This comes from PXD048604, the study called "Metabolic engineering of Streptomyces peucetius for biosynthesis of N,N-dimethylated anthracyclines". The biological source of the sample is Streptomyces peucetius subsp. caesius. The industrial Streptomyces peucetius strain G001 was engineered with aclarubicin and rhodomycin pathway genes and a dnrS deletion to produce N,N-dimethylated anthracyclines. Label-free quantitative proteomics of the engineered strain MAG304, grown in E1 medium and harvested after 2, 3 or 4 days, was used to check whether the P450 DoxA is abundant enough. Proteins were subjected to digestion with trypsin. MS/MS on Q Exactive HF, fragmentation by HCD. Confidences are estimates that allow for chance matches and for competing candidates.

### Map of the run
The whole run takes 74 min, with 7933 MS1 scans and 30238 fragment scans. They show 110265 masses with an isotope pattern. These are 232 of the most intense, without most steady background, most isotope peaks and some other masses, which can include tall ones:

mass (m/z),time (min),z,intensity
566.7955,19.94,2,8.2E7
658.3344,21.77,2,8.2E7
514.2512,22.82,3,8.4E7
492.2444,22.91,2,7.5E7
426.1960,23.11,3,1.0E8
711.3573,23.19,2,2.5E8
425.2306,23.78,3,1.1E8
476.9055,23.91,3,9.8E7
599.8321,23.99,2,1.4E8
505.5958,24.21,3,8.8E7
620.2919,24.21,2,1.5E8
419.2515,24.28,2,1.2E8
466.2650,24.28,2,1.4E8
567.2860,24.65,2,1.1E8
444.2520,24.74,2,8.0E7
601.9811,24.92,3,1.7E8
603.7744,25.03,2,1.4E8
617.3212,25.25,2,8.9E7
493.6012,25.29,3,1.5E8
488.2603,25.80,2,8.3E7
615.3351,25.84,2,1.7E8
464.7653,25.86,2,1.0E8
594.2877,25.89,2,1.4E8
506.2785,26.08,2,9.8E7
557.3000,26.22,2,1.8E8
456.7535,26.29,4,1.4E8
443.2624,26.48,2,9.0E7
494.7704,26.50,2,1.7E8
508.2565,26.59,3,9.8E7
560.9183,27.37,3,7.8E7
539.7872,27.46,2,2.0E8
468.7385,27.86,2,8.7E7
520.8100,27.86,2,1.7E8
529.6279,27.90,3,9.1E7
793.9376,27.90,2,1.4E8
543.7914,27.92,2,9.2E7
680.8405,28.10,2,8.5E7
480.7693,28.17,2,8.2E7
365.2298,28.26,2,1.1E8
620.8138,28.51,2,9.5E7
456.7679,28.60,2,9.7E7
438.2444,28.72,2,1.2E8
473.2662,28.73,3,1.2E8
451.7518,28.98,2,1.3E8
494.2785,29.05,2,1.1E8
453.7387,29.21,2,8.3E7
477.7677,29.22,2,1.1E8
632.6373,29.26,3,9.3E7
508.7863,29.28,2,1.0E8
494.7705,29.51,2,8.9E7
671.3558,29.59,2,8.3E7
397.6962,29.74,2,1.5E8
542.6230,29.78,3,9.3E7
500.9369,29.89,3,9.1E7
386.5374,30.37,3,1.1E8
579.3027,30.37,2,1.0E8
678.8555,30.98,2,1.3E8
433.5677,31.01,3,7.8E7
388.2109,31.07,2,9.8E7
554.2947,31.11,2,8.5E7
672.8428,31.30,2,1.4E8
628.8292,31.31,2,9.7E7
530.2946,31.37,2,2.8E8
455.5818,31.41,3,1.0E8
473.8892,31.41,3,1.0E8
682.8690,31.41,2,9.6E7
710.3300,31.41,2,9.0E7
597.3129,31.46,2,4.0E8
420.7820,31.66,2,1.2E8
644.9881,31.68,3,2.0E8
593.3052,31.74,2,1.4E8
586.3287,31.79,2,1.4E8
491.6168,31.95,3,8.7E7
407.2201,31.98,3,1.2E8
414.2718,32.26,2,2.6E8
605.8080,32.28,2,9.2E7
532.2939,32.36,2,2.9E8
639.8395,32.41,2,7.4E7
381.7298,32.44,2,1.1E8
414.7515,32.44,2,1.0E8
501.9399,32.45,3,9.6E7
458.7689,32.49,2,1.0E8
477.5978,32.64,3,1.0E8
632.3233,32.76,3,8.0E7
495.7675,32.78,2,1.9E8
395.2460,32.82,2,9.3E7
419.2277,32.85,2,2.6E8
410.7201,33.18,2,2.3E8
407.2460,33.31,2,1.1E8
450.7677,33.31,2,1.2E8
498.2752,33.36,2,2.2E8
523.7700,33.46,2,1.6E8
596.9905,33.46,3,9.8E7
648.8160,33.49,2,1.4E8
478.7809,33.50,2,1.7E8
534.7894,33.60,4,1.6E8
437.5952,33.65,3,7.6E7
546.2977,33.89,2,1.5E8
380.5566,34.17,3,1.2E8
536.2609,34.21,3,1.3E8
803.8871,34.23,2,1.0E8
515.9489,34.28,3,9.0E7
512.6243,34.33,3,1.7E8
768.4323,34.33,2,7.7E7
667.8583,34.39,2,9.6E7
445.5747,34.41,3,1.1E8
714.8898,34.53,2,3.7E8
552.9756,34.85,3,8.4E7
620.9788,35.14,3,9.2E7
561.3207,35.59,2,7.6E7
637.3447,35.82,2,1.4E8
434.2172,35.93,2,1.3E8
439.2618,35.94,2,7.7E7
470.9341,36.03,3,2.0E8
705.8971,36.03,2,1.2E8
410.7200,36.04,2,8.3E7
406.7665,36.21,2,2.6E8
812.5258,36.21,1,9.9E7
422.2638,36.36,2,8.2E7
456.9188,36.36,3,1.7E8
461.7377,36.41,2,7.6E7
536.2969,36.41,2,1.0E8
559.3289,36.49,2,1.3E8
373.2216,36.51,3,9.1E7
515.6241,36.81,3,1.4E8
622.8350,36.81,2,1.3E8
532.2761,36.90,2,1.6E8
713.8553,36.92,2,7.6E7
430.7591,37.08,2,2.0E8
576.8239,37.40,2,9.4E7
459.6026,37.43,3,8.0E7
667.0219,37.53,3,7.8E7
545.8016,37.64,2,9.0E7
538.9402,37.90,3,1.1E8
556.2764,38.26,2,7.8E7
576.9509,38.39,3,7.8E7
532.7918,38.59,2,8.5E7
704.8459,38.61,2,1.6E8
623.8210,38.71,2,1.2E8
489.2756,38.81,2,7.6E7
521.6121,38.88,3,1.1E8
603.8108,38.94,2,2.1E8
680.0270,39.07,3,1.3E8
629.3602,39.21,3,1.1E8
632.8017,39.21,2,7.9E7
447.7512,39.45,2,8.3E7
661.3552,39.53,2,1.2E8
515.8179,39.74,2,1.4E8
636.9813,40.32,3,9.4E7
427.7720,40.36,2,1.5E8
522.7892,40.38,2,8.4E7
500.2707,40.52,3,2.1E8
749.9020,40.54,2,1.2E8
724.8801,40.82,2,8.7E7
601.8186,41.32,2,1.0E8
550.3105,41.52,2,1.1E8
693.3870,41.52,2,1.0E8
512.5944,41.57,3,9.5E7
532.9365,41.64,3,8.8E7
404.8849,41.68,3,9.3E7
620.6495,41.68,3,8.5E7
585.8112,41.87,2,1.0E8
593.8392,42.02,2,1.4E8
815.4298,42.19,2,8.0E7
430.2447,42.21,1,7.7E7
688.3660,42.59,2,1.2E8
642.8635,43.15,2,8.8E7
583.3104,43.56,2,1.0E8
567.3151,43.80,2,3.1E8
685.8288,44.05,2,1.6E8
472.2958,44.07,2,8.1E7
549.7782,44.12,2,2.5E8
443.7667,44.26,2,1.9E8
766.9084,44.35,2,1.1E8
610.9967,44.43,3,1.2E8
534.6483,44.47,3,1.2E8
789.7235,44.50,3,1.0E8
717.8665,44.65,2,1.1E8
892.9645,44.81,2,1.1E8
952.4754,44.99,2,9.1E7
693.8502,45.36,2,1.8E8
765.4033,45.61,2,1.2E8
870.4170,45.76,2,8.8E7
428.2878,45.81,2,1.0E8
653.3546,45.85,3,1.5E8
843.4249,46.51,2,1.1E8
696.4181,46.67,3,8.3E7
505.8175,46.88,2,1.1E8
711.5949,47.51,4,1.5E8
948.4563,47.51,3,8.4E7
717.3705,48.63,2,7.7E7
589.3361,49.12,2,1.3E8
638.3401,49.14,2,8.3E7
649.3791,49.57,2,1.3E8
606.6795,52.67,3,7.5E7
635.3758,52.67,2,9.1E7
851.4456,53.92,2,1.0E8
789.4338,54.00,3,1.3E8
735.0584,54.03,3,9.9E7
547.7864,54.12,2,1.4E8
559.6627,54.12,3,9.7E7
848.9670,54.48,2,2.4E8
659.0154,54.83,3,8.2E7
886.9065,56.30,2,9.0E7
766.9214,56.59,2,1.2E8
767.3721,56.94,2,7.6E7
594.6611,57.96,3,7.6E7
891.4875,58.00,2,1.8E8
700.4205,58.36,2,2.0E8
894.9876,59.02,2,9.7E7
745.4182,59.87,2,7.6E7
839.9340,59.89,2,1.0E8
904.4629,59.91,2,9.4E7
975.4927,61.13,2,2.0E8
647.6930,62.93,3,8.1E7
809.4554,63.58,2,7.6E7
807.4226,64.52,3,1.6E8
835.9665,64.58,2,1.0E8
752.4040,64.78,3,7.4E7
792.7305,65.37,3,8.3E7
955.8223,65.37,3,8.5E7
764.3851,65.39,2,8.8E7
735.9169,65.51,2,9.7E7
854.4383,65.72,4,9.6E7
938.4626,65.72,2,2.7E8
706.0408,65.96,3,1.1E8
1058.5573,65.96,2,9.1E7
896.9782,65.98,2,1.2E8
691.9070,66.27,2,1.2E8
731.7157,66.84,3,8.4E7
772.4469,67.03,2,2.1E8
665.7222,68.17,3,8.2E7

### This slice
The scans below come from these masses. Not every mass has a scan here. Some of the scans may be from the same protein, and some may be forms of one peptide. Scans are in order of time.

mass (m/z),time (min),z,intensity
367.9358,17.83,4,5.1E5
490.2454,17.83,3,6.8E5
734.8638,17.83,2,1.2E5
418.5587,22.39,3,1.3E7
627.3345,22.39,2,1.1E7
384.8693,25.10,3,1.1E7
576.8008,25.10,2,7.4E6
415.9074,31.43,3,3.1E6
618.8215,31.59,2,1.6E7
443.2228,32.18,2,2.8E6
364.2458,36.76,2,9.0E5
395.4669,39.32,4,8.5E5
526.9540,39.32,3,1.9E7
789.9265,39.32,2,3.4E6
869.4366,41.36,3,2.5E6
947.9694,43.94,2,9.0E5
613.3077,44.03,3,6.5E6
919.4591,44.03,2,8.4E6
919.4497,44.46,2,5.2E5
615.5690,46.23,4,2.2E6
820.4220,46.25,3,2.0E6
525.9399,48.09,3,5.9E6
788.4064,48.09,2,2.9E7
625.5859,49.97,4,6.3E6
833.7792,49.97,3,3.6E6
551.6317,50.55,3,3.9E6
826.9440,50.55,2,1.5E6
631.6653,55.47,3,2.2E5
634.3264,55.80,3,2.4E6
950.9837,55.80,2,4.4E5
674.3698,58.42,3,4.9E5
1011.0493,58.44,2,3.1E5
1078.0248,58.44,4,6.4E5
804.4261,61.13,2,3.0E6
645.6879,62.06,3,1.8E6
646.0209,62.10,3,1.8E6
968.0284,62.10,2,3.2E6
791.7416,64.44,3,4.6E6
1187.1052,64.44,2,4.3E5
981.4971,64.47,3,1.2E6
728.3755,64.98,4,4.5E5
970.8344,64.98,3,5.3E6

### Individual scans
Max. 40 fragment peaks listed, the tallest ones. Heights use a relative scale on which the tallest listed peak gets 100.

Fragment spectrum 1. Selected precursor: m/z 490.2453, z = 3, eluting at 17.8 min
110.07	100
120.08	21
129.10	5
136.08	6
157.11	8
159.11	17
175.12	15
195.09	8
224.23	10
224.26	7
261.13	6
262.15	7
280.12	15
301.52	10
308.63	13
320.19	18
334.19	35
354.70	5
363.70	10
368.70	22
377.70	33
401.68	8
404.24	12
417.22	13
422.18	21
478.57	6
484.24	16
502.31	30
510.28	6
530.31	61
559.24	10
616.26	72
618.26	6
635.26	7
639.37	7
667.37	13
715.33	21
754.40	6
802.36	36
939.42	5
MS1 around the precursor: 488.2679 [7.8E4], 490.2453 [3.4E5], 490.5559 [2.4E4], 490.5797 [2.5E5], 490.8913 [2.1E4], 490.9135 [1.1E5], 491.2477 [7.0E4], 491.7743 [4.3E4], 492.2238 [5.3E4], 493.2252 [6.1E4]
Identified fragments:
110.07  imm(H)
136.08  imm(Y)
157.11  y(1)-H2O
175.12  y(1)
195.09  internal GH
261.13  internal PY
262.15  y(2)
280.12  y(4) 2+
308.63  y(5) 2+
334.19  b(5) 2+
368.70  b(6)-H2O 2+
377.70  b(6) 2+
401.68  y(7) 2+
417.22  b(3)
422.18  y(3)
484.24  p-H2O 3+
502.31  a(4)
530.31  b(4)
559.24  y(4)
616.26  y(5)
639.37  a(5)
667.37  b(5)
715.33  y(6)
754.40  b(6)
802.36  y(7)
939.42  y(8)
Best hit: RPYLHSVGHC[Carbamidomethyl]SR
Probability correct: 99%
Alternatives: none in contention

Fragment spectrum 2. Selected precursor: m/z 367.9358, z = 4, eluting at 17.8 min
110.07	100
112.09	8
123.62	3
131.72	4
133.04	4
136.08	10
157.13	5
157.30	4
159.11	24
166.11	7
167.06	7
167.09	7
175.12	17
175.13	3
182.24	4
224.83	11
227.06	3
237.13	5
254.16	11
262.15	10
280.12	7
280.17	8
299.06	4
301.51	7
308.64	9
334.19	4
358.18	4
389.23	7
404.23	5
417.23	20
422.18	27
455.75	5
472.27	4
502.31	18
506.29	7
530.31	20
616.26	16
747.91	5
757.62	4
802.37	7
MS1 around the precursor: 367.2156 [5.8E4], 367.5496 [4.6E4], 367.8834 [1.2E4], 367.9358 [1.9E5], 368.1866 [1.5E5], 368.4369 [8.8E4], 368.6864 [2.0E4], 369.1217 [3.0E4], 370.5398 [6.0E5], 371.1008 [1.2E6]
Same neutral mass as scan 1, at another charge and at about the same time. The peaks in common include that scan's b(5) 2+, y(1), y(2), y(3), y(4) 2+, y(5), y(5) 2+ and y(7).
Identified fragments:
110.07  imm(H)
112.09  imm(R-NH3)
133.04  imm(C(cam))
136.08  imm(Y)
175.12  y(1)
237.13  b(2)-NH3
254.16  b(2)
262.15  y(2)
280.12  y(4) 2+
308.64  y(5) 2+
334.19  b(5) 2+
389.23  a(3)
417.23  b(3)
422.18  y(3)
455.75  b(8) 2+
502.31  a(4)
530.31  b(4)
616.26  y(5)
802.37  y(7)
Best hit: RPYLHSVGHC[Carbamidomethyl]SR
Probability correct: 99%
Alternatives: none in contention

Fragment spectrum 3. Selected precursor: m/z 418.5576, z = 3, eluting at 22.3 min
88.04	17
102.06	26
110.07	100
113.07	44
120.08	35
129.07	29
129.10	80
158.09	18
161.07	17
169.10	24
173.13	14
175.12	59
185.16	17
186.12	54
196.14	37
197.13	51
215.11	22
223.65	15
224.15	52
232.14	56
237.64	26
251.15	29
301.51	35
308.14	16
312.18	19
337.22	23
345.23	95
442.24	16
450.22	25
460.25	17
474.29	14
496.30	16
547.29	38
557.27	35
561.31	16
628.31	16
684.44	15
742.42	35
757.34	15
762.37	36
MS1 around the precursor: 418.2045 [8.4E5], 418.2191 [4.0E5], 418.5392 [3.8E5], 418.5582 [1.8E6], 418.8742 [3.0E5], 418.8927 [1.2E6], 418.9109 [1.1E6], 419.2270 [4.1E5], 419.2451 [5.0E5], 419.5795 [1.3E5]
Identified fragments:
88.04  imm(D)
110.07  imm(H)
158.09  y(1)-NH3
175.12  y(1)
215.11  y(2)-NH3
232.14  y(2)
237.64  b(4)-H2O 2+
251.15  internal IH
337.22  b(3)-H2O
345.23  y(3)
442.24  y(4)-H2O
450.22  y(8) 2+
460.25  y(4)
474.29  b(4)-H2O
547.29  y(5)
561.31  b(5)-H2O
762.37  y(7)
Best hit: QIIHSQSDIGR
Probability correct: 99%
Alternatives: none in contention

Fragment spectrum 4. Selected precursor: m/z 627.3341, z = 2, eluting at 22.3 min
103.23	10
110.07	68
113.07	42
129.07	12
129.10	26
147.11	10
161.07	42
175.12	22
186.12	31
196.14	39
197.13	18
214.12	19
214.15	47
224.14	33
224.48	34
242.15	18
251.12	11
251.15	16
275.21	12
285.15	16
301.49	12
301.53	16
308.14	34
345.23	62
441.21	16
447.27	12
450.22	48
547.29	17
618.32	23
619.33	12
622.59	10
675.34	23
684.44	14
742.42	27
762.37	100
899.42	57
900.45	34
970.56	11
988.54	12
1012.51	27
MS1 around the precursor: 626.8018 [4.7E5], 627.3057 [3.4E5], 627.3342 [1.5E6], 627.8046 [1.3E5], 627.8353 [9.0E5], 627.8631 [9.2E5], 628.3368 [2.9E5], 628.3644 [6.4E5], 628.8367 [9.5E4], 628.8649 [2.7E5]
Same neutral mass as scan 3, at another charge and at about the same time. Recurring here: that scan's y(1), y(3), y(5), y(7) and y(8) 2+.
Identified fragments:
110.07  imm(H)
175.12  y(1)
214.15  a(2)
224.14  b(2)-H2O
242.15  b(2)
251.15  internal IH
345.23  y(3)
441.21  y(8)-H2O 2+
450.22  y(8) 2+
547.29  y(5)
618.32  p-H2O 2+
675.34  y(6)
762.37  y(7)
899.42  y(8)
1012.51  y(9)
Best hit: QIIHSQSDIGR
Probability correct: 99%
Alternatives: none in contention

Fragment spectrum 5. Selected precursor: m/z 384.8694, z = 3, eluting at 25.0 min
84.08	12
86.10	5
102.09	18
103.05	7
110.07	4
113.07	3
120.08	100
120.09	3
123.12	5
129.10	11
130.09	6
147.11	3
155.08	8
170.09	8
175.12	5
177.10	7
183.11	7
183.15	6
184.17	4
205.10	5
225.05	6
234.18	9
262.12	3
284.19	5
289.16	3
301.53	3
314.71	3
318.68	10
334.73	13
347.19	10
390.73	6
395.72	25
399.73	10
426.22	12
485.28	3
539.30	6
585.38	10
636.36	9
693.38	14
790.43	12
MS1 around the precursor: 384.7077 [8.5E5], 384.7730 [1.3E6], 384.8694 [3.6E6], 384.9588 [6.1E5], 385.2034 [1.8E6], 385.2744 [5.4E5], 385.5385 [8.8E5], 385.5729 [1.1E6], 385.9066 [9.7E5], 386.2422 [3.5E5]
Identified fragments:
86.10  imm(L/I)
110.07  imm(H)
120.08  imm(F)
155.08  internal PG
175.12  y(1)
177.10  a(2)
205.10  b(2)
262.12  b(3)
289.16  y(2)
318.68  y(5) 2+
347.19  y(6) 2+
395.72  y(7) 2+
426.22  y(3)
539.30  y(4)
636.36  y(5)
693.38  y(6)
790.43  y(7)
Best hit: FGGTPGPLHNR
Probability correct: 99%
Alternatives: none in contention

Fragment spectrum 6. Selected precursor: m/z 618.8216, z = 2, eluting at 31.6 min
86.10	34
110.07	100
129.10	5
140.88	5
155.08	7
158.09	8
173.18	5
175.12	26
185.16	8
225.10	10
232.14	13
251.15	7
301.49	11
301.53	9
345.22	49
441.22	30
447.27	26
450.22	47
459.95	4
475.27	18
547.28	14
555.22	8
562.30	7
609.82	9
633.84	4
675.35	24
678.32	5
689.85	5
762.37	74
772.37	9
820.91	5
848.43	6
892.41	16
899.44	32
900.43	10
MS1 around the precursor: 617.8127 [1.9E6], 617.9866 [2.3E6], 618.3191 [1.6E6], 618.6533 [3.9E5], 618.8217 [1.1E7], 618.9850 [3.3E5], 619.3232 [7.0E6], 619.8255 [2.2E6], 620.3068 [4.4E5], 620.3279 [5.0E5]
Relative to scan 3, this peptide measures about 17.02 Da lighter. Recurring here: that scan's y(1), y(2), y(3), y(5), y(7) and y(8) 2+.
Identified fragments:
86.10  imm(L/I)
110.07  imm(H)
158.09  y(1)-NH3
175.12  y(1)
225.10  internal HS
232.14  y(2)
251.15  internal IH
345.22  y(3)
441.22  y(8)-H2O 2+
447.27  a(4)
450.22  y(8) 2+
475.27  b(4)
547.28  y(5)
562.30  b(5)
609.82  p-H2O 2+
675.35  y(6)
762.37  y(7)
892.41  b(8)
899.44  y(8)
Best hit: [Gln->pyro-Glu]-QIIHSQSDIGR
Probability correct: 99%
Alternatives: none in contention

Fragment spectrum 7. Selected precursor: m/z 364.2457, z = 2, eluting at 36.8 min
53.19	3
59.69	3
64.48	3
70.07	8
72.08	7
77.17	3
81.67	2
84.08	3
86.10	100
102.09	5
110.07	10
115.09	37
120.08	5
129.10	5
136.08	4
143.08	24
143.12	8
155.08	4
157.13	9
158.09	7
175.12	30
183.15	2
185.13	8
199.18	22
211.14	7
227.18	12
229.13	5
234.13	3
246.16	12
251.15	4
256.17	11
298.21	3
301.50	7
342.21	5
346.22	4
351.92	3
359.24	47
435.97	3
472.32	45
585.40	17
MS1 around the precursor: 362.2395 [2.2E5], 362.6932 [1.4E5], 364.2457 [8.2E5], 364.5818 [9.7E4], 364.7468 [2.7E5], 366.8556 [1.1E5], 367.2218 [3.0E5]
Identified fragments:
86.10  imm(L/I)
115.09  a(2)
143.08  b(2)
157.13  internal AL-CO
158.09  y(1)-NH3
175.12  y(1)
185.13  internal AL
199.18  internal LL-CO
227.18  internal LL
229.13  y(2)-NH3
246.16  y(2)
256.17  b(3)
298.21  internal ALL
342.21  y(3)-NH3
359.24  y(3)
472.32  y(4)
585.40  y(5)
Best hit: AALLLAR
Probability correct: 95%
Alternatives: none in contention

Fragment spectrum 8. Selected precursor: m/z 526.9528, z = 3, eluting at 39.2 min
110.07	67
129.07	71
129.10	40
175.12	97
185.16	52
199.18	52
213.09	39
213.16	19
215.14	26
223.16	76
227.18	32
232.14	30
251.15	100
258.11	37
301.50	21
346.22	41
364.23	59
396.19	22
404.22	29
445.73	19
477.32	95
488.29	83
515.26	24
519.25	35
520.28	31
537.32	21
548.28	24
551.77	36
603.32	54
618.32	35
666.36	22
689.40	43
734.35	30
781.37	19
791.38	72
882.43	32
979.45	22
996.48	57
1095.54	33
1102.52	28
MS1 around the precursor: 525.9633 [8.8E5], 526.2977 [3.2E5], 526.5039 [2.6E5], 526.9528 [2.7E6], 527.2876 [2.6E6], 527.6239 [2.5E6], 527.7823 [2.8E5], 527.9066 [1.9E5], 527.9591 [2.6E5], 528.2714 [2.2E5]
Identified fragments:
110.07  imm(H)
175.12  y(1)
199.18  internal LI-CO
213.09  internal PD
223.16  a(2)
227.18  internal LI
251.15  b(2)
346.22  b(3)-H2O
364.23  b(3)
396.19  y(7) 2+
445.73  y(8) 2+
477.32  b(4)
488.29  y(4)
551.77  y(10) 2+
603.32  y(5)
689.40  b(6)
734.35  y(6)
791.38  y(7)
1102.52  y(10)
Best hit: HLIIPDVGMDGQKR
Probability correct: 99%
Alternatives: none in contention

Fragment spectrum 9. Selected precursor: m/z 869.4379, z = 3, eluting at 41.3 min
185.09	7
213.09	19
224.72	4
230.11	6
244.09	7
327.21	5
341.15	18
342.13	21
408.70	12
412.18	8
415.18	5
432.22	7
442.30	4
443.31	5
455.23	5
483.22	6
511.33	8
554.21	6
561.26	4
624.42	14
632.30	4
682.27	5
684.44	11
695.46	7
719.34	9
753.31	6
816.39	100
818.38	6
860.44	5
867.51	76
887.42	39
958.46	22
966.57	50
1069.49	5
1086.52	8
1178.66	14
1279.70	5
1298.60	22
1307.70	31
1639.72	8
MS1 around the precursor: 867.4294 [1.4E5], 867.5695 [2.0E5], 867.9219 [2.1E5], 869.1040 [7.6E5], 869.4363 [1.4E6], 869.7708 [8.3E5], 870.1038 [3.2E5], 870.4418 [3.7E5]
Identified fragments:
185.09  internal PS
213.09  internal PD
244.09  internal DQ
341.15  internal PDQ
342.13  internal PDE
408.70  y(7) 2+
412.18  internal PDQA
432.22  y(3)
483.22  internal PDQAA
511.33  b(5)
554.21  internal PDEPD
561.26  y(4)
624.42  b(6)
632.30  y(5)
682.27  internal PDEPDQ
695.46  b(7)
719.34  y(6)
816.39  y(7)
867.51  b(9)
887.42  y(8)
958.46  y(9)
966.57  b(10)
1069.49  y(10)-NH3
1086.52  y(10)
1178.66  b(12)
1279.70  a(13)
1298.60  y(12)
1307.70  b(13)
1639.72  y(15)
Best hit: RVAALLAGDVPDEPDQAAPSAEQER isolated at M+1
Probability correct: 99%
Alternatives: none in contention

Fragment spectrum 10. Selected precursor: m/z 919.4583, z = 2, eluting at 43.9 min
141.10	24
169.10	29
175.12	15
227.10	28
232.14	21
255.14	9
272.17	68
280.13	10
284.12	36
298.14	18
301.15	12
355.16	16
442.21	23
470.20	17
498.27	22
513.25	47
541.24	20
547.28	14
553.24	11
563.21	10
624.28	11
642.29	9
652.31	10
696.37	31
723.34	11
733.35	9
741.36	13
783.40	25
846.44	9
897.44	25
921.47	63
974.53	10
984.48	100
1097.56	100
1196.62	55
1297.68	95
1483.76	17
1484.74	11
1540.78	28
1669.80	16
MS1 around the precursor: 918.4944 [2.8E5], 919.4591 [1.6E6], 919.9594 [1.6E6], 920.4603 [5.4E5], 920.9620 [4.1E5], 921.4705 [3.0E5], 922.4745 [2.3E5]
Identified fragments:
141.10  a(2)
169.10  b(2)
175.12  y(1)
227.10  internal PE
255.14  y(2)-NH3
272.17  y(2)
280.13  b(3)-H2O
284.12  internal PEG
298.14  b(3)
355.16  b(4)
470.20  internal PEGW
498.27  y(4)
513.25  a(5)
541.24  b(5)
624.28  b(6)-H2O
642.29  b(6)
696.37  y(6)
723.34  b(7)-H2O
741.36  b(7)
783.40  y(7)
897.44  y(8)
984.48  y(9)
1097.56  y(10)
1196.62  y(11)
1297.68  y(12)
1483.76  y(13)
1540.78  y(14)
Best hit: APEGWTVISNSPTPEPR
Probability correct: 99%
Alternatives: none in contention

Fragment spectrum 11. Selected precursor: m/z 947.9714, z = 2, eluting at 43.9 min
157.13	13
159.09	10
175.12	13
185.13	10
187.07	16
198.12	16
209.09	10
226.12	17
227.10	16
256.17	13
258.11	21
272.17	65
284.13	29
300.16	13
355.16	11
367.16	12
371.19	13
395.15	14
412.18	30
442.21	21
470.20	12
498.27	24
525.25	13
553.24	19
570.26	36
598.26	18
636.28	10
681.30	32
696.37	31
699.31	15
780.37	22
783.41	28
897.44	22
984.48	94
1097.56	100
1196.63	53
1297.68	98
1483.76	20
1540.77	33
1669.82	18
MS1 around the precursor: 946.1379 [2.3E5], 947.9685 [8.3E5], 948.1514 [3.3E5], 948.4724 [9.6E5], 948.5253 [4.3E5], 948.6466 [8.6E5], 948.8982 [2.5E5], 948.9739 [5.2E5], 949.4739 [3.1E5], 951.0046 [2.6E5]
Against scan 10, the neutral mass is about 57.03 Da heavier. Recurring here: that scan's y(7), y(8), y(9), y(10), y(11), y(12), y(13) and y(14). Moved by the same mass: that scan's b(2) to 226.12, b(3) to 355.16, b(4) to 412.18, b(5) to 598.26, b(6) to 699.31.
Identified fragments:
159.09  imm(W)
175.12  y(1)
187.07  internal EG
198.12  a(2)
209.09  internal PE-H2O
226.12  b(2)
227.10  internal PE
272.17  y(2)
284.13  internal PEG
355.16  b(3)
412.18  b(4)
470.20  internal PEGW
498.27  y(4)
570.26  a(5)
598.26  b(5)
681.30  b(6)-H2O
696.37  y(6)
699.31  b(6)
780.37  b(7)-H2O
783.41  y(7)
897.44  y(8)
984.48  y(9)
1097.56  y(10)
1196.63  y(11)
1297.68  y(12)
1483.76  y(13)
1540.77  y(14)
1669.82  y(15)
Best hit: [Carbamidomethyl]-APEGWTVISNSPTPEPR
Probability correct: 60%
Alternatives: none of these 40%

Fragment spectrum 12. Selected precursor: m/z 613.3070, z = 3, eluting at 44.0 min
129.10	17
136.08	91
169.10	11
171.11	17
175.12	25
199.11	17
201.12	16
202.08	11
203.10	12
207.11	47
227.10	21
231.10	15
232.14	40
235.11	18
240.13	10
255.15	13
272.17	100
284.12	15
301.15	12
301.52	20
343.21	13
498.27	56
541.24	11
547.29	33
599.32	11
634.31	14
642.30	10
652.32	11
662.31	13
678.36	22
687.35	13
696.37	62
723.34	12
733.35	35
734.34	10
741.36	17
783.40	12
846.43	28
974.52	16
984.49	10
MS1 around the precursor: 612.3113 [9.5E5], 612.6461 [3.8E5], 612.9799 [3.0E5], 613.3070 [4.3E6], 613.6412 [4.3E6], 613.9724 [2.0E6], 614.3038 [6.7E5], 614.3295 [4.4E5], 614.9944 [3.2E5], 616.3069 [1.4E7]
Same neutral mass as scan 10, in a different charge state and at about the same time. Recurring here: scan 10's b(2), b(5), b(7), y(1), y(2), y(4), y(6) and y(7).
Identified fragments:
169.10  b(2)
175.12  y(1)
255.15  y(2)-NH3
272.17  y(2)
284.12  internal PEG
498.27  y(4)
541.24  b(5)
599.32  y(5)
678.36  y(6)-H2O
696.37  y(6)
723.34  b(7)-H2O
741.36  b(7)
783.40  y(7)
Best hit: APEGWTVISNSPTPEPR
Probability correct: 99%
Alternatives: none in contention

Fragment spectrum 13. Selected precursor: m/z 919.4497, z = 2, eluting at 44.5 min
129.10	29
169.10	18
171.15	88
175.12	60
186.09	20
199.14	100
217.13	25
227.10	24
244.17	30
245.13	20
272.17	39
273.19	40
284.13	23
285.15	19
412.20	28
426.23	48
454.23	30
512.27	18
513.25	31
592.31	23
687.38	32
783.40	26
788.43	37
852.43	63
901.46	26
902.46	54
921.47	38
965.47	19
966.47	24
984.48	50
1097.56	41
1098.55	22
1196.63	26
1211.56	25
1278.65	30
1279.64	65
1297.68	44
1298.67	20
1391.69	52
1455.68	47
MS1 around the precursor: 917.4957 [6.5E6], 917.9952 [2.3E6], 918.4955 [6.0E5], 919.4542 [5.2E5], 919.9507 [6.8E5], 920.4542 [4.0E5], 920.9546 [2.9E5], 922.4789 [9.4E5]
The same neutral mass as scan 12, at another charge and at about the same time. The peaks in common include scan 12's b(2), y(1), y(2) and y(7).
Identified fragments:
169.10  b(2)
175.12  y(1)
272.17  y(2)
284.13  internal PEG
783.40  y(7)
966.47  y(9)-H2O
984.48  y(9)
1097.56  y(10)
1196.63  y(11)
1297.68  y(12)
Best hit: APEGWTVISNSPTPEPR
Probability correct: 90%
Alternatives: none in contention

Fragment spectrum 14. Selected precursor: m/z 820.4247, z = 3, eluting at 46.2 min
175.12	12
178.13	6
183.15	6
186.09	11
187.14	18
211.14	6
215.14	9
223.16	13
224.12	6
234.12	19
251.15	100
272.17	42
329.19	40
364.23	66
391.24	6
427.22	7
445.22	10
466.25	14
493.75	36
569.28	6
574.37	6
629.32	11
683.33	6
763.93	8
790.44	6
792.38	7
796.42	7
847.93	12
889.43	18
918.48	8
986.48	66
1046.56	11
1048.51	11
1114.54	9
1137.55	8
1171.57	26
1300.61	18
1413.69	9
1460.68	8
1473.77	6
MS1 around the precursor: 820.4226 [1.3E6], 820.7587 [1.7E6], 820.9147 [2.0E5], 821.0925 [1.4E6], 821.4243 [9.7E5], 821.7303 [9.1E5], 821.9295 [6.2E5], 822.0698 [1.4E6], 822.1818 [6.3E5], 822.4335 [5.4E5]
Identified fragments:
175.12  y(1)
183.15  internal IP-CO
186.09  internal GGA
187.14  internal IT-CO
211.14  internal IP
215.14  internal IT
223.16  a(2)
251.15  b(2)
329.19  y(3)
364.23  b(3)
427.22  internal PITD
445.22  y(7) 2+
466.25  y(4)
493.75  y(8) 2+
574.37  b(5)
629.32  y(5)
683.33  internal PITDQQ
790.44  b(7)
792.38  y(6)
889.43  y(7)
986.48  y(8)
1046.56  b(9)
1048.51  y(19) 2+
1114.54  y(10)
1171.57  y(11)
1300.61  y(12)
1413.69  y(13)
1473.77  b(14)
Best hit: LHIPITDQQLEGGAPPYYHPGR
Probability correct: 99%
Alternatives: none in contention

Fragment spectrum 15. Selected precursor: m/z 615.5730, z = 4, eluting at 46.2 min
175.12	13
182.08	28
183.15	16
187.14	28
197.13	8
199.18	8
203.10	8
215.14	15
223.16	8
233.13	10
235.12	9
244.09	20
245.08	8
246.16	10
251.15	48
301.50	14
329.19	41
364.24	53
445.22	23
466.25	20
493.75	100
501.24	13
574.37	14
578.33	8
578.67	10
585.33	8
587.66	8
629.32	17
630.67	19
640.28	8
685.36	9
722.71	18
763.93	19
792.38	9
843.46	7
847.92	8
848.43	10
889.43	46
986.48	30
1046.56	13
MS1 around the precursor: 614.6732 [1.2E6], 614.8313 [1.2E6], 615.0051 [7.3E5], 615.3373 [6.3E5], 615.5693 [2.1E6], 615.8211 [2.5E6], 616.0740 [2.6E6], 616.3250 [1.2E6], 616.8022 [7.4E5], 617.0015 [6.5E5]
Same neutral mass as scan 14, in a different charge state and at about the same time. The peaks in common include scan 14's y(3), y(4), y(5), y(6), y(7), y(7) 2+, y(8) and y(8) 2+.
Identified fragments:
175.12  y(1)
187.14  internal IT-CO
197.13  internal IT-H2O
215.14  internal IT
223.16  a(2)
235.12  internal HP
244.09  internal DQ
251.15  b(2)
329.19  y(3)
364.24  b(3)
445.22  y(7) 2+
466.25  y(4)
493.75  y(8) 2+
574.37  b(5)
629.32  y(5)
792.38  y(6)
889.43  y(7)
986.48  y(8)
1046.56  b(9)
Best hit: LHIPITDQQLEGGAPPYYHPGR
Probability correct: 90%
Alternatives: none in contention

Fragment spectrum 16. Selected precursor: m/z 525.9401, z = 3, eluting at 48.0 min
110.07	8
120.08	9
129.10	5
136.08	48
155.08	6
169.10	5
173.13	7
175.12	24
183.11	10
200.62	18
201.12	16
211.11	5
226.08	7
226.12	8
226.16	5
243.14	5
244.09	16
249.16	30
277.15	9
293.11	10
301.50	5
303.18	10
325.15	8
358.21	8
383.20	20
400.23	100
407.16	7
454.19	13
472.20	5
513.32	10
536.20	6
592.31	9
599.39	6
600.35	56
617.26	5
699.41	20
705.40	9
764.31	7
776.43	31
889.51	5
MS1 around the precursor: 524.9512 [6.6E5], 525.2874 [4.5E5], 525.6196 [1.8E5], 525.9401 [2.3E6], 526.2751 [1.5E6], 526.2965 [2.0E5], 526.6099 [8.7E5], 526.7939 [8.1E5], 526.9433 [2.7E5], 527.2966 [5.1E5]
Identified fragments:
136.08  imm(Y)
155.08  internal PG
175.12  y(1)
200.62  y(4) 2+
201.12  a(2)
211.11  b(2)-H2O
226.08  internal NE-H2O
226.12  internal PGA
244.09  internal NE
293.11  internal EY
303.18  y(3)
325.15  b(3)-H2O
383.20  y(4)-NH3
400.23  y(4)
407.16  internal NEY
454.19  b(4)-H2O
472.20  b(4)
513.32  y(5)
536.20  internal NEYE
600.35  y(6)
617.26  b(5)-H2O
699.41  y(7)
764.31  b(6)
Best hit: EVNEYEIVSIPGAR
Probability correct: 99%
Alternatives: none in contention
Probably mixed in: YLAISFGPKG (2+, m/z 526.79): b(2) 277.15, y(4) 358.21, y(6) 592.31, y(7) 705.40, y(8) 776.43

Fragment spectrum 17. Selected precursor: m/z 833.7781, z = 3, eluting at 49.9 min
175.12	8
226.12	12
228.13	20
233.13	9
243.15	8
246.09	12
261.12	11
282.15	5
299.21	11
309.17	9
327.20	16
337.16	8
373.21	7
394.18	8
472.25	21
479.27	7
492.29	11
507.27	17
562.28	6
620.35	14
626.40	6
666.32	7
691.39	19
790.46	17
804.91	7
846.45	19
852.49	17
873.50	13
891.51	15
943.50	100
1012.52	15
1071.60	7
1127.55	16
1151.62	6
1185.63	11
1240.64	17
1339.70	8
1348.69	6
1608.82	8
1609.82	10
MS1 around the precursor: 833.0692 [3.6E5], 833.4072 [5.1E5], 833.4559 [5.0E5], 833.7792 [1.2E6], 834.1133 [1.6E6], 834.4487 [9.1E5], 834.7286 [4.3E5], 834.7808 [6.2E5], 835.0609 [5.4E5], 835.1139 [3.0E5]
Identified fragments:
175.12  y(1)
226.12  internal PQ
233.13  internal PY-CO
243.15  internal NK
261.12  internal PY
309.17  a(4)
337.16  b(4)
394.18  b(5)
472.25  y(8) 2+
479.27  a(6)
492.29  y(4)
507.27  b(6)
620.35  b(7)
666.32  internal PYYNK
691.39  b(8)
790.46  b(9)
804.91  y(13) 2+
846.45  y(7)
873.50  b(10)-H2O
891.51  b(10)
943.50  y(8)
1071.60  y(9)
1151.62  b(12)
1185.63  y(10)
1608.82  y(13)
1609.82  y(13) M+1
Best hit: AGAHGLLAVTPYYNKPPQEGLFR
Probability correct: 99%
Alternatives: none in contention
Probably mixed in: VGAVVLDC[Carbamidomethyl]PEPVALAR (2+, m/z 833.45): b(3) 228.13, b(4) 327.20, y(6) 626.40, y(8) 852.49, y(9) 1012.52, y(10) 1127.55, y(11) 1240.64, y(12) 1339.70

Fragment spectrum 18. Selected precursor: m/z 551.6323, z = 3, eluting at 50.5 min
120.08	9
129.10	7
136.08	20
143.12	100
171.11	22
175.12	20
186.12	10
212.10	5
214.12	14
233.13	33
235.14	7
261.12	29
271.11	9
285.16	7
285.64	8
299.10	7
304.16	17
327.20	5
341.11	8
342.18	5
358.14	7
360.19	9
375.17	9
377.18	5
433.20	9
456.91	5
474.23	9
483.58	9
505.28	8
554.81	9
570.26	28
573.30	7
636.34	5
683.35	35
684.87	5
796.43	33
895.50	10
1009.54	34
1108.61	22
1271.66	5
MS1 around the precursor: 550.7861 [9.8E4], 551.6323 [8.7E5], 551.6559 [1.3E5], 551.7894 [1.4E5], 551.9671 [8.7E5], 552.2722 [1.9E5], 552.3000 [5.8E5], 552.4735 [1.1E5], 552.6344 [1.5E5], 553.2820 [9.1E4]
Identified fragments:
136.08  imm(Y)
143.12  a(2)
171.11  b(2)
175.12  y(1)
186.12  internal VN-CO
212.10  internal NP
214.12  internal VN
233.13  internal PY-CO
261.12  internal PY
285.16  b(3)
285.64  y(4) 2+
304.16  y(2)
327.20  internal NVI
342.18  y(5) 2+
360.19  internal PYV
375.17  internal NPY
377.18  internal YVN
433.20  y(3)
456.91  y(11) 3+
474.23  internal NPYV
505.28  y(8) 2+
554.81  y(9) 2+
570.26  y(4)
573.30  internal PYVNV
636.34  y(10) 2+
683.35  y(5)
684.87  y(11) 2+
796.43  y(6)
895.50  y(7)
1009.54  y(8)
1108.61  y(9)
1271.66  y(10)
Best hit: GINPYVNVILHEER
Probability correct: 99%
Alternatives: none in contention

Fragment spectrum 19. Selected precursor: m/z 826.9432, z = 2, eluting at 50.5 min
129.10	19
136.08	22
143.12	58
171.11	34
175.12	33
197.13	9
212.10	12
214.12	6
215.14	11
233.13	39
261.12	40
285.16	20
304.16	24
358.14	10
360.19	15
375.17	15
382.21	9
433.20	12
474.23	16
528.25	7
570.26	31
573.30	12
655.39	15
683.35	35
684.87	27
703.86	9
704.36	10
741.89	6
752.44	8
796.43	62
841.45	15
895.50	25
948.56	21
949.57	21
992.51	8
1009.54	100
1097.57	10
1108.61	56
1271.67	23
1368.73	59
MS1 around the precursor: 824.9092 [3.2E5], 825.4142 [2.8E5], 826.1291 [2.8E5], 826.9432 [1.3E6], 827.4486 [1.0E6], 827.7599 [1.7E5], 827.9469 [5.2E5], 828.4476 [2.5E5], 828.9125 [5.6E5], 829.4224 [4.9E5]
The same neutral mass as scan 18, in a different charge state and at about the same time. Recurring here: that scan's y(4), y(5), y(6), y(7), y(8), y(9), y(10) and y(11) 2+.
Identified fragments:
136.08  imm(Y)
143.12  a(2)
171.11  b(2)
175.12  y(1)
212.10  internal NP
214.12  internal VN
233.13  internal PY-CO
261.12  internal PY
285.16  b(3)
304.16  y(2)
360.19  internal PYV
375.17  internal NPY
382.21  b(4)
433.20  y(3)
474.23  internal NPYV
570.26  y(4)
573.30  internal PYVNV
683.35  y(5)
684.87  y(11) 2+
741.89  y(12) 2+
796.43  y(6)
895.50  y(7)
992.51  y(8)-NH3
1009.54  y(8)
1108.61  y(9)
1271.67  y(10)
1368.73  y(11)
Best hit: GINPYVNVILHEER
Probability correct: 99%
Alternatives: none in contention

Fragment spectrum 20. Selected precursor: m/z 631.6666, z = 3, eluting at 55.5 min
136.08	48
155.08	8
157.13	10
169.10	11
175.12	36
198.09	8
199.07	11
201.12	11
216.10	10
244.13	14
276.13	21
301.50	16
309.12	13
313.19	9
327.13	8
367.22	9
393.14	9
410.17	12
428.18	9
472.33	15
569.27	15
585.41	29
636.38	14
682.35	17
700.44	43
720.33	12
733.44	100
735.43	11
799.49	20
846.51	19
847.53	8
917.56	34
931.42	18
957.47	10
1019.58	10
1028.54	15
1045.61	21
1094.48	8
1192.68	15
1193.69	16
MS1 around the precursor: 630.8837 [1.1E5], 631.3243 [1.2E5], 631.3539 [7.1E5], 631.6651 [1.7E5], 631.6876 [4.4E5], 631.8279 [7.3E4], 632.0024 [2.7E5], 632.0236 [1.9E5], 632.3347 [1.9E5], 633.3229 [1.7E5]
Identified fragments:
136.08  imm(Y)
175.12  y(1)
327.13  internal DGPG
472.33  y(4)
585.41  y(5)
700.44  y(6)
720.33  b(6)
799.49  y(7)
931.42  b(9)
1019.58  y(9)
1094.48  b(10)
Best hit: ERYGVDGPGYVDLALLR
Probability correct: 99%
Alternatives: none in contention

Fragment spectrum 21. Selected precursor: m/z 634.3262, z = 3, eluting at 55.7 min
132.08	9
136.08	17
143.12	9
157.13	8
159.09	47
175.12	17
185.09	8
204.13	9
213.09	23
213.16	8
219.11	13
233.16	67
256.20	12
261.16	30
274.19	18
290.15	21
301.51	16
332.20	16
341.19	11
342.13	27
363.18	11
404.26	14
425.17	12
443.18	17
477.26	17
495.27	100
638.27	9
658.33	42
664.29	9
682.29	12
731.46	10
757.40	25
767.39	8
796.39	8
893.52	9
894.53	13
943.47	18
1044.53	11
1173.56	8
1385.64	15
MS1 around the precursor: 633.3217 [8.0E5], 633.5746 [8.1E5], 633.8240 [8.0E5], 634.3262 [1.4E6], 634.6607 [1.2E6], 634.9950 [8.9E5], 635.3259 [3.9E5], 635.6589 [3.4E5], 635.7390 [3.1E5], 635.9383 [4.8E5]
Identified fragments:
136.08  imm(Y)
159.09  imm(W)
185.09  internal PD-CO
204.13  y(2)
213.09  internal PD
219.11  internal FA
233.16  a(2)
261.16  b(2)
290.15  internal FAA
332.20  b(3)
341.19  y(3)
342.13  internal PDE
443.18  internal PDET
495.27  y(5)
658.33  y(6)
757.40  y(7)
943.47  y(8)
1044.53  y(9)
1173.56  y(10)
1385.64  y(12)
Best hit: LFAALPDETWVYPGHGK
Probability correct: 99%
Alternatives: none in contention

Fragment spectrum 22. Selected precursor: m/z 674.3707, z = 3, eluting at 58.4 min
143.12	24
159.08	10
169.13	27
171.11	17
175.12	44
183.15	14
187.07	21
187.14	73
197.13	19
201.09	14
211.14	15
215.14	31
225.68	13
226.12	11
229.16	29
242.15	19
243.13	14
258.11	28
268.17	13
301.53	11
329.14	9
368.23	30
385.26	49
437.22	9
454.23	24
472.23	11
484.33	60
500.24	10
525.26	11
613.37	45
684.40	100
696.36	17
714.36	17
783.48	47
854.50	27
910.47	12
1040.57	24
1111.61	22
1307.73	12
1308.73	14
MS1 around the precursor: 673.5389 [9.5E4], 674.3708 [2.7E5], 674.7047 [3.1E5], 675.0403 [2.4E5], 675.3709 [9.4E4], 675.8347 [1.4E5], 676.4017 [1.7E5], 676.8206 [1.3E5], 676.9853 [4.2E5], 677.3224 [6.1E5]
Identified fragments:
143.12  internal VA-CO
159.08  internal GE-CO
171.11  internal VA
175.12  y(1)
183.15  internal PL-CO
187.07  internal GE
187.14  a(2)
197.13  b(2)-H2O
201.09  internal EA
211.14  internal PL
215.14  b(2)
242.15  internal IAG
243.13  internal EL
258.11  internal AGE
268.17  b(3)-H2O
329.14  internal AGEA
368.23  y(3)-NH3
385.26  y(3)
454.23  b(5)-H2O
472.23  b(5)
484.33  y(4)
525.26  internal PVAGEA
613.37  y(5)
684.40  y(6)
696.36  b(7)-H2O
714.36  b(7)
783.48  y(7)
854.50  y(8)
910.47  b(9)
1040.57  y(10)
1111.61  y(11)
1307.73  y(13)
1308.73  y(13) M+1
Best hit: TIAGELEPVAGEAVAEVPLR
Probability correct: 99%
Alternatives: none in contention

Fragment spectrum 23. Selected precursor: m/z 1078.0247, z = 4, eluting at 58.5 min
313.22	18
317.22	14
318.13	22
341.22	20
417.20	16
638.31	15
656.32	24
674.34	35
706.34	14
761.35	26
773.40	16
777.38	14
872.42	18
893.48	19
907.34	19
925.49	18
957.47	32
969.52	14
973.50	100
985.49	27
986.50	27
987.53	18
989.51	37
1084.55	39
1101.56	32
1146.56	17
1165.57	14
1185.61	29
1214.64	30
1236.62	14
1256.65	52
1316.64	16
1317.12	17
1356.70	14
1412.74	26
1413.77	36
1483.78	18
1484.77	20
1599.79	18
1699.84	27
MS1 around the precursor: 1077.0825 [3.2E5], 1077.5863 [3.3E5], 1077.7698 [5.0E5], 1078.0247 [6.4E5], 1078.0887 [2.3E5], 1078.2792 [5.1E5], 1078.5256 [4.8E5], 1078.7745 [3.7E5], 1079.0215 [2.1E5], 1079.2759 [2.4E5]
Identified fragments: -
Best hit: no confident match

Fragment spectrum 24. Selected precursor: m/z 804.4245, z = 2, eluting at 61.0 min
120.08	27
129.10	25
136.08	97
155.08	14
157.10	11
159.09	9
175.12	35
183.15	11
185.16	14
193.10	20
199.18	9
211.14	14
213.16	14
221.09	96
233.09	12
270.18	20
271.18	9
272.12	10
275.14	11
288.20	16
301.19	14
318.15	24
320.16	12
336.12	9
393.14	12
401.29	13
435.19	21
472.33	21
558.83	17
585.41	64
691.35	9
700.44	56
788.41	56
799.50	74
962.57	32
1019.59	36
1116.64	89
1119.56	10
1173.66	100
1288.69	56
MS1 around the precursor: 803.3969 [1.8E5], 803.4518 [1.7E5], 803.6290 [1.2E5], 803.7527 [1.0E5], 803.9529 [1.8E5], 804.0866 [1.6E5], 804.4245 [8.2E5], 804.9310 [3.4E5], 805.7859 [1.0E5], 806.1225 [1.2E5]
Against scan 20, the neutral mass is about 285.14 Da lighter. The peaks in common include that scan's y(1), y(4), y(5), y(6), y(7) and y(9). Shifted by that mass: scan 20's b(6) to 435.19 (b(4) here).
Identified fragments:
129.10  internal GV-CO
136.08  imm(Y)
155.08  internal GP
157.10  internal GV
175.12  y(1)
193.10  a(2)
221.09  b(2)
271.18  y(2)-NH3
272.12  internal GVD
288.20  y(2)
318.15  internal PGY
320.16  b(3)
401.29  y(3)
435.19  b(4)
472.33  y(4)
558.83  y(10) 2+
585.41  y(5)
700.44  y(6)
799.50  y(7)
962.57  y(8)
1019.59  y(9)
1116.64  y(10)
1173.66  y(11)
1288.69  y(12)
Best hit: YGVDGPGYVDLALLR
Probability correct: 99%
Alternatives: none in contention

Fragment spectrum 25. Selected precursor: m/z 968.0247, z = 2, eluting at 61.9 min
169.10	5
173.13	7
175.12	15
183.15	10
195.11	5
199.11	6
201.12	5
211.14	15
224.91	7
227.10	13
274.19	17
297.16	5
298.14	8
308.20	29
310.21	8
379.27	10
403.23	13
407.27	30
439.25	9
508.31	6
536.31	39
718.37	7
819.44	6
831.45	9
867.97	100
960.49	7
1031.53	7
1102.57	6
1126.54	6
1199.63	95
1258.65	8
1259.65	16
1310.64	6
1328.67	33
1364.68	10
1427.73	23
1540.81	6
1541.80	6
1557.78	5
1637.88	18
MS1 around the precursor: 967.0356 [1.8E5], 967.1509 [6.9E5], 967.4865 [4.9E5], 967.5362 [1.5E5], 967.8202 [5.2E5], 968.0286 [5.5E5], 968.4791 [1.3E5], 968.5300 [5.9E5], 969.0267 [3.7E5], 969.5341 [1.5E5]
Identified fragments:
169.10  internal PA
173.13  a(2)
175.12  y(1)
183.15  internal LP-CO
195.11  internal PP
199.11  internal EP-CO
201.12  b(2)
211.14  internal LP
227.10  internal EP
274.19  y(2)
298.14  internal EPA
308.20  internal LPP
310.21  internal PLV
403.23  y(3)
407.27  internal PPLV
439.25  internal PLVE
508.31  b(5)
536.31  internal PPLVE
718.37  y(6)
819.44  y(15) 2+
831.45  y(7)
867.97  y(16) 2+
960.49  y(8)
1031.53  y(9)
1102.57  y(10)
1199.63  y(11)
1310.64  y(12)-H2O
1328.67  y(12)
1427.73  y(13)
1540.81  y(14)
1637.88  y(15)
Best hit: SLPPLVEPAAELTVDEVR
Probability correct: 99%
Alternatives: none in contention

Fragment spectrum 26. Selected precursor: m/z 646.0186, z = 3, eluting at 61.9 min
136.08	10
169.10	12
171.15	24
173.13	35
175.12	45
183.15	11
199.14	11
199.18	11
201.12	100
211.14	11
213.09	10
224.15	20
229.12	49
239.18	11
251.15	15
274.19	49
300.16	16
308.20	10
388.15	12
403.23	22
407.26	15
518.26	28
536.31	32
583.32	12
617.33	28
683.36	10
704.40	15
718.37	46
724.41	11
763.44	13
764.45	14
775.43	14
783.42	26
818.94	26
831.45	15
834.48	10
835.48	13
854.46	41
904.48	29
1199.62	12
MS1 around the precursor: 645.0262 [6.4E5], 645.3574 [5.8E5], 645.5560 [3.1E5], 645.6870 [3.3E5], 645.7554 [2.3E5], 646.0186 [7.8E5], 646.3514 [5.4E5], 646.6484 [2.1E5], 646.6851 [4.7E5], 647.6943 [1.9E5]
Identified fragments:
169.10  internal PA
173.13  a(2)
175.12  y(1)
183.15  internal LP-CO
201.12  b(2)
211.14  internal LP
229.12  internal VE
274.19  y(2)
308.20  internal LPP
403.23  y(3)
407.26  internal PPLV
518.26  y(4)
536.31  internal PPLVE
617.33  y(5)
718.37  y(6)
831.45  y(7)
1199.62  y(11)
Best hit: SLPPLVEPAAELTVDEVR isolated at M+1
Probability correct: 90%
Alternatives: none in contention

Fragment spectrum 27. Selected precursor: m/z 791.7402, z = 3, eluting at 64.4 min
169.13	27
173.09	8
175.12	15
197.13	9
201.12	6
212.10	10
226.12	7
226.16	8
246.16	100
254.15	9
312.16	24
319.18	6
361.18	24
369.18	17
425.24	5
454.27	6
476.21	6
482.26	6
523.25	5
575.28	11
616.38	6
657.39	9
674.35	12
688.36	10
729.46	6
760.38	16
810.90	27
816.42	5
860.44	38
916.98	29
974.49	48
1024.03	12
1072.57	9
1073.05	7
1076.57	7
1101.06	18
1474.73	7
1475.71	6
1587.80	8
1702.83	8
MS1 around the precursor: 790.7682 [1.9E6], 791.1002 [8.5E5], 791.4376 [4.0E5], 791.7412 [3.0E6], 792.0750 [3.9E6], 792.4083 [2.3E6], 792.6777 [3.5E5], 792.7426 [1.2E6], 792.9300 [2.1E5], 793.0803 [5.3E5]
Identified fragments:
169.13  internal PV-CO
173.09  b(2)
175.12  y(1)
197.13  internal PV
201.12  internal VT
212.10  b(3)-H2O
246.16  y(2)
254.15  internal GPV
312.16  internal PVD
361.18  y(3)
369.18  internal GPVD
425.24  internal PVDI
476.21  y(4)
523.25  b(6)-H2O
575.28  y(5)
674.35  y(11) 2+
688.36  y(6)
760.38  y(13) 2+
810.90  y(14) 2+
816.42  y(7)
860.44  y(15) 2+
916.98  y(16) 2+
974.49  y(17) 2+
1024.03  y(18) 2+
1076.57  y(9)
1101.06  y(20) 2+
1702.83  y(15)-NH3
Best hit: ATGPVDIVTGDRDLFQLVDDAR
Probability correct: 99%
Alternatives: none in contention

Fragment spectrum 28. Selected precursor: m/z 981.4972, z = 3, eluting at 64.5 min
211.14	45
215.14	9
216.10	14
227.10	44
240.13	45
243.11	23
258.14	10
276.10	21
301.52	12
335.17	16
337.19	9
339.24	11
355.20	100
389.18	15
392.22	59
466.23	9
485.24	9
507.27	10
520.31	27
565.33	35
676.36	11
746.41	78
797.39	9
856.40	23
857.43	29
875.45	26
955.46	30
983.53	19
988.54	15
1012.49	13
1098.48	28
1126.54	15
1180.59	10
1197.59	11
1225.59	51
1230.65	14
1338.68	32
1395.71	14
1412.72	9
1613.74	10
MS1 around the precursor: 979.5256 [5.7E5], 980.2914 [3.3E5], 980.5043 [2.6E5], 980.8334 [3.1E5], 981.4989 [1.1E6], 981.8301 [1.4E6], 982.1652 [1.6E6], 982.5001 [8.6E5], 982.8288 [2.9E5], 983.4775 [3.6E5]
Identified fragments:
211.14  internal PI
216.10  b(3)
227.10  internal EP
240.13  internal EK-H2O
243.11  internal NQ
258.14  internal EK
276.10  internal GW[Dioxidation]
337.19  internal PEK-H2O
339.24  internal KPI
355.20  internal PEK
389.18  internal IGW[Dioxidation]
392.22  y(3)
485.24  internal NQIE
520.31  y(4)
565.33  internal PEKPI
746.41  y(6)
856.40  b(9)
857.43  y(7)-H2O
875.45  y(7)
955.46  b(10)
988.54  y(8)
1012.49  b(11)
1126.54  b(13)
1225.59  b(14)
1230.65  y(10)
1338.68  b(15)
1395.71  b(16)
1613.74  b(17)
Best hit: SAGFADAVHVGGGVIGW[Dioxidation]VNQIEPEKPIY
Probability correct: 85%
Alternatives: none of these 15%

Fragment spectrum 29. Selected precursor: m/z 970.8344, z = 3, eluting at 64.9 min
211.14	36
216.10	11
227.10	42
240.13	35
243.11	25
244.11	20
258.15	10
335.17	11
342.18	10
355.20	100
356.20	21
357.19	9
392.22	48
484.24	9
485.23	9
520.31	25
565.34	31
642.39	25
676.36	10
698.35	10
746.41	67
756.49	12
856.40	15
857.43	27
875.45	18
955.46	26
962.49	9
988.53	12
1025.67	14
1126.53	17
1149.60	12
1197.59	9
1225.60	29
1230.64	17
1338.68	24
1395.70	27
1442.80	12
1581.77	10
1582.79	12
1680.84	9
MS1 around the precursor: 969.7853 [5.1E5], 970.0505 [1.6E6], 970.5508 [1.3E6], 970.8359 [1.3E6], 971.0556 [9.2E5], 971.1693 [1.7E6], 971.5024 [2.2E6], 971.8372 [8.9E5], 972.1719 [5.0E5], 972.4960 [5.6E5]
Against scan 28, the neutral mass is about 31.99 Da lighter. Shared peaks include that scan's b(15), b(16), y(3), y(4), y(6), y(7), y(8) and y(10).
Identified fragments:
211.14  internal PI
216.10  b(3)
227.10  internal EP
240.13  internal EK-H2O
243.11  internal NQ
244.11  internal GW
258.15  internal EK
342.18  internal VNQ
355.20  internal PEK
357.19  internal IGW
392.22  y(3)
484.24  internal EPEK
485.23  internal NQIE
520.31  y(4)
565.34  internal PEKPI
698.35  b(16) 2+
746.41  y(6)
856.40  b(9)
857.43  y(7)-H2O
875.45  y(7)
955.46  b(10)
988.53  y(8)
1126.53  b(13)
1197.59  a(14)
1225.60  b(14)
1230.64  y(10)
1338.68  b(15)
1395.70  b(16)
1680.84  b(18)
Best hit: SAGFADAVHVGGGVIGWVNQIEPEKPIY
Probability correct: 99%
Alternatives: none in contention

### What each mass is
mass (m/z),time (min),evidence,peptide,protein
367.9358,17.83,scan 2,RPYLHSVGHC[Carbamidomethyl]SR,-
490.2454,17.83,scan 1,RPYLHSVGHC[Carbamidomethyl]SR,-
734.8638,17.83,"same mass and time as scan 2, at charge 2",RPYLHSVGHC[Carbamidomethyl]SR,-
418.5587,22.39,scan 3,QIIHSQSDIGR,moeZ
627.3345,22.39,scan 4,QIIHSQSDIGR,moeZ
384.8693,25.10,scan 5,FGGTPGPLHNR,-
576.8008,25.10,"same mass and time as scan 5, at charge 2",FGGTPGPLHNR,-
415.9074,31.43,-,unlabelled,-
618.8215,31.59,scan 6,[Gln->pyro-Glu]-QIIHSQSDIGR,moeZ
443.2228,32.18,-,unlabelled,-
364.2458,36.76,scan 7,AALLLAR,ATP-binding cassette domain-containing protein (A0ABY6IFB1)
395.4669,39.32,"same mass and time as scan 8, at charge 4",HLIIPDVGMDGQKR,moeZ
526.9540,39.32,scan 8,HLIIPDVGMDGQKR,moeZ
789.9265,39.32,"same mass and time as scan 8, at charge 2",HLIIPDVGMDGQKR,moeZ
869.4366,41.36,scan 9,RVAALLAGDVPDEPDQAAPSAEQER isolated at M+1,-
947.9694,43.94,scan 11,[Carbamidomethyl]-APEGWTVISNSPTPEPR (uncertain),-
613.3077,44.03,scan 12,APEGWTVISNSPTPEPR,-
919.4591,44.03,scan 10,APEGWTVISNSPTPEPR,-
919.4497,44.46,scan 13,APEGWTVISNSPTPEPR,-
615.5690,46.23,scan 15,LHIPITDQQLEGGAPPYYHPGR,-
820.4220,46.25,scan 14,LHIPITDQQLEGGAPPYYHPGR,-
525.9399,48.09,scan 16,EVNEYEIVSIPGAR,moeZ
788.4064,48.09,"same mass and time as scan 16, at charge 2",EVNEYEIVSIPGAR,moeZ
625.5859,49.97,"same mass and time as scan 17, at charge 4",AGAHGLLAVTPYYNKPPQEGLFR,-
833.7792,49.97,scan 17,AGAHGLLAVTPYYNKPPQEGLFR,-
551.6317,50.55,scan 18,GINPYVNVILHEER,moeZ
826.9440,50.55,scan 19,GINPYVNVILHEER,moeZ
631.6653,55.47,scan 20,ERYGVDGPGYVDLALLR,5'-3' exonuclease (A0ABY6II49)
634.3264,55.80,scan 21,LFAALPDETWVYPGHGK,-
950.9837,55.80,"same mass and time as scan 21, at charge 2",LFAALPDETWVYPGHGK,-
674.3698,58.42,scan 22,TIAGELEPVAGEAVAEVPLR,ATP-binding cassette domain-containing protein (A0ABY6IFB1)
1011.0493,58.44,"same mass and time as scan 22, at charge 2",TIAGELEPVAGEAVAEVPLR,ATP-binding cassette domain-containing protein (A0ABY6IFB1)
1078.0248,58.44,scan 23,unlabelled,-
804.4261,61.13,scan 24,YGVDGPGYVDLALLR,5'-3' exonuclease (A0ABY6II49)
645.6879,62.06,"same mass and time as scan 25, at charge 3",SLPPLVEPAAELTVDEVR,moeZ
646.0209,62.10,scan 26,SLPPLVEPAAELTVDEVR isolated at M+1,moeZ
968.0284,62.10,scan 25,SLPPLVEPAAELTVDEVR,moeZ
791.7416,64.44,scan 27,ATGPVDIVTGDRDLFQLVDDAR,5'-3' exonuclease (A0ABY6II49)
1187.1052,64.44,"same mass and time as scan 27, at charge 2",ATGPVDIVTGDRDLFQLVDDAR,5'-3' exonuclease (A0ABY6II49)
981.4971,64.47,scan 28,SAGFADAVHVGGGVIGW[Dioxidation]VNQIEPEKPIY,moeZ
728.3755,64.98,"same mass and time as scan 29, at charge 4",SAGFADAVHVGGGVIGWVNQIEPEKPIY,moeZ
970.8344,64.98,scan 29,SAGFADAVHVGGGVIGWVNQIEPEKPIY,moeZ

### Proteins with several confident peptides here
- Scans 3, 4, 6, 8, 16, 18, 19, 25, 26, 28 and 29: 6 peptides of Adenylyltransferase/sulfurtransferase MoeZ (moeZ, A0ABY6IB72). These scans cover residues 2-19, 24-37, 83-93, 105-118, 311-324 and 365-392 of its 392 residues.
- Scans 7 and 22: 2 peptides of ATP-binding cassette domain-containing protein (OGH68_32475, A0ABY6IFB1). These scans cover residues 156-162 and 384-403 of its 547 residues.
- Scans 20, 24 and 27: 3 peptides of 5'-3' exonuclease (OGH68_06780, A0ABY6II49). These scans cover residues 129-150 and 174-190 of its 301 residues.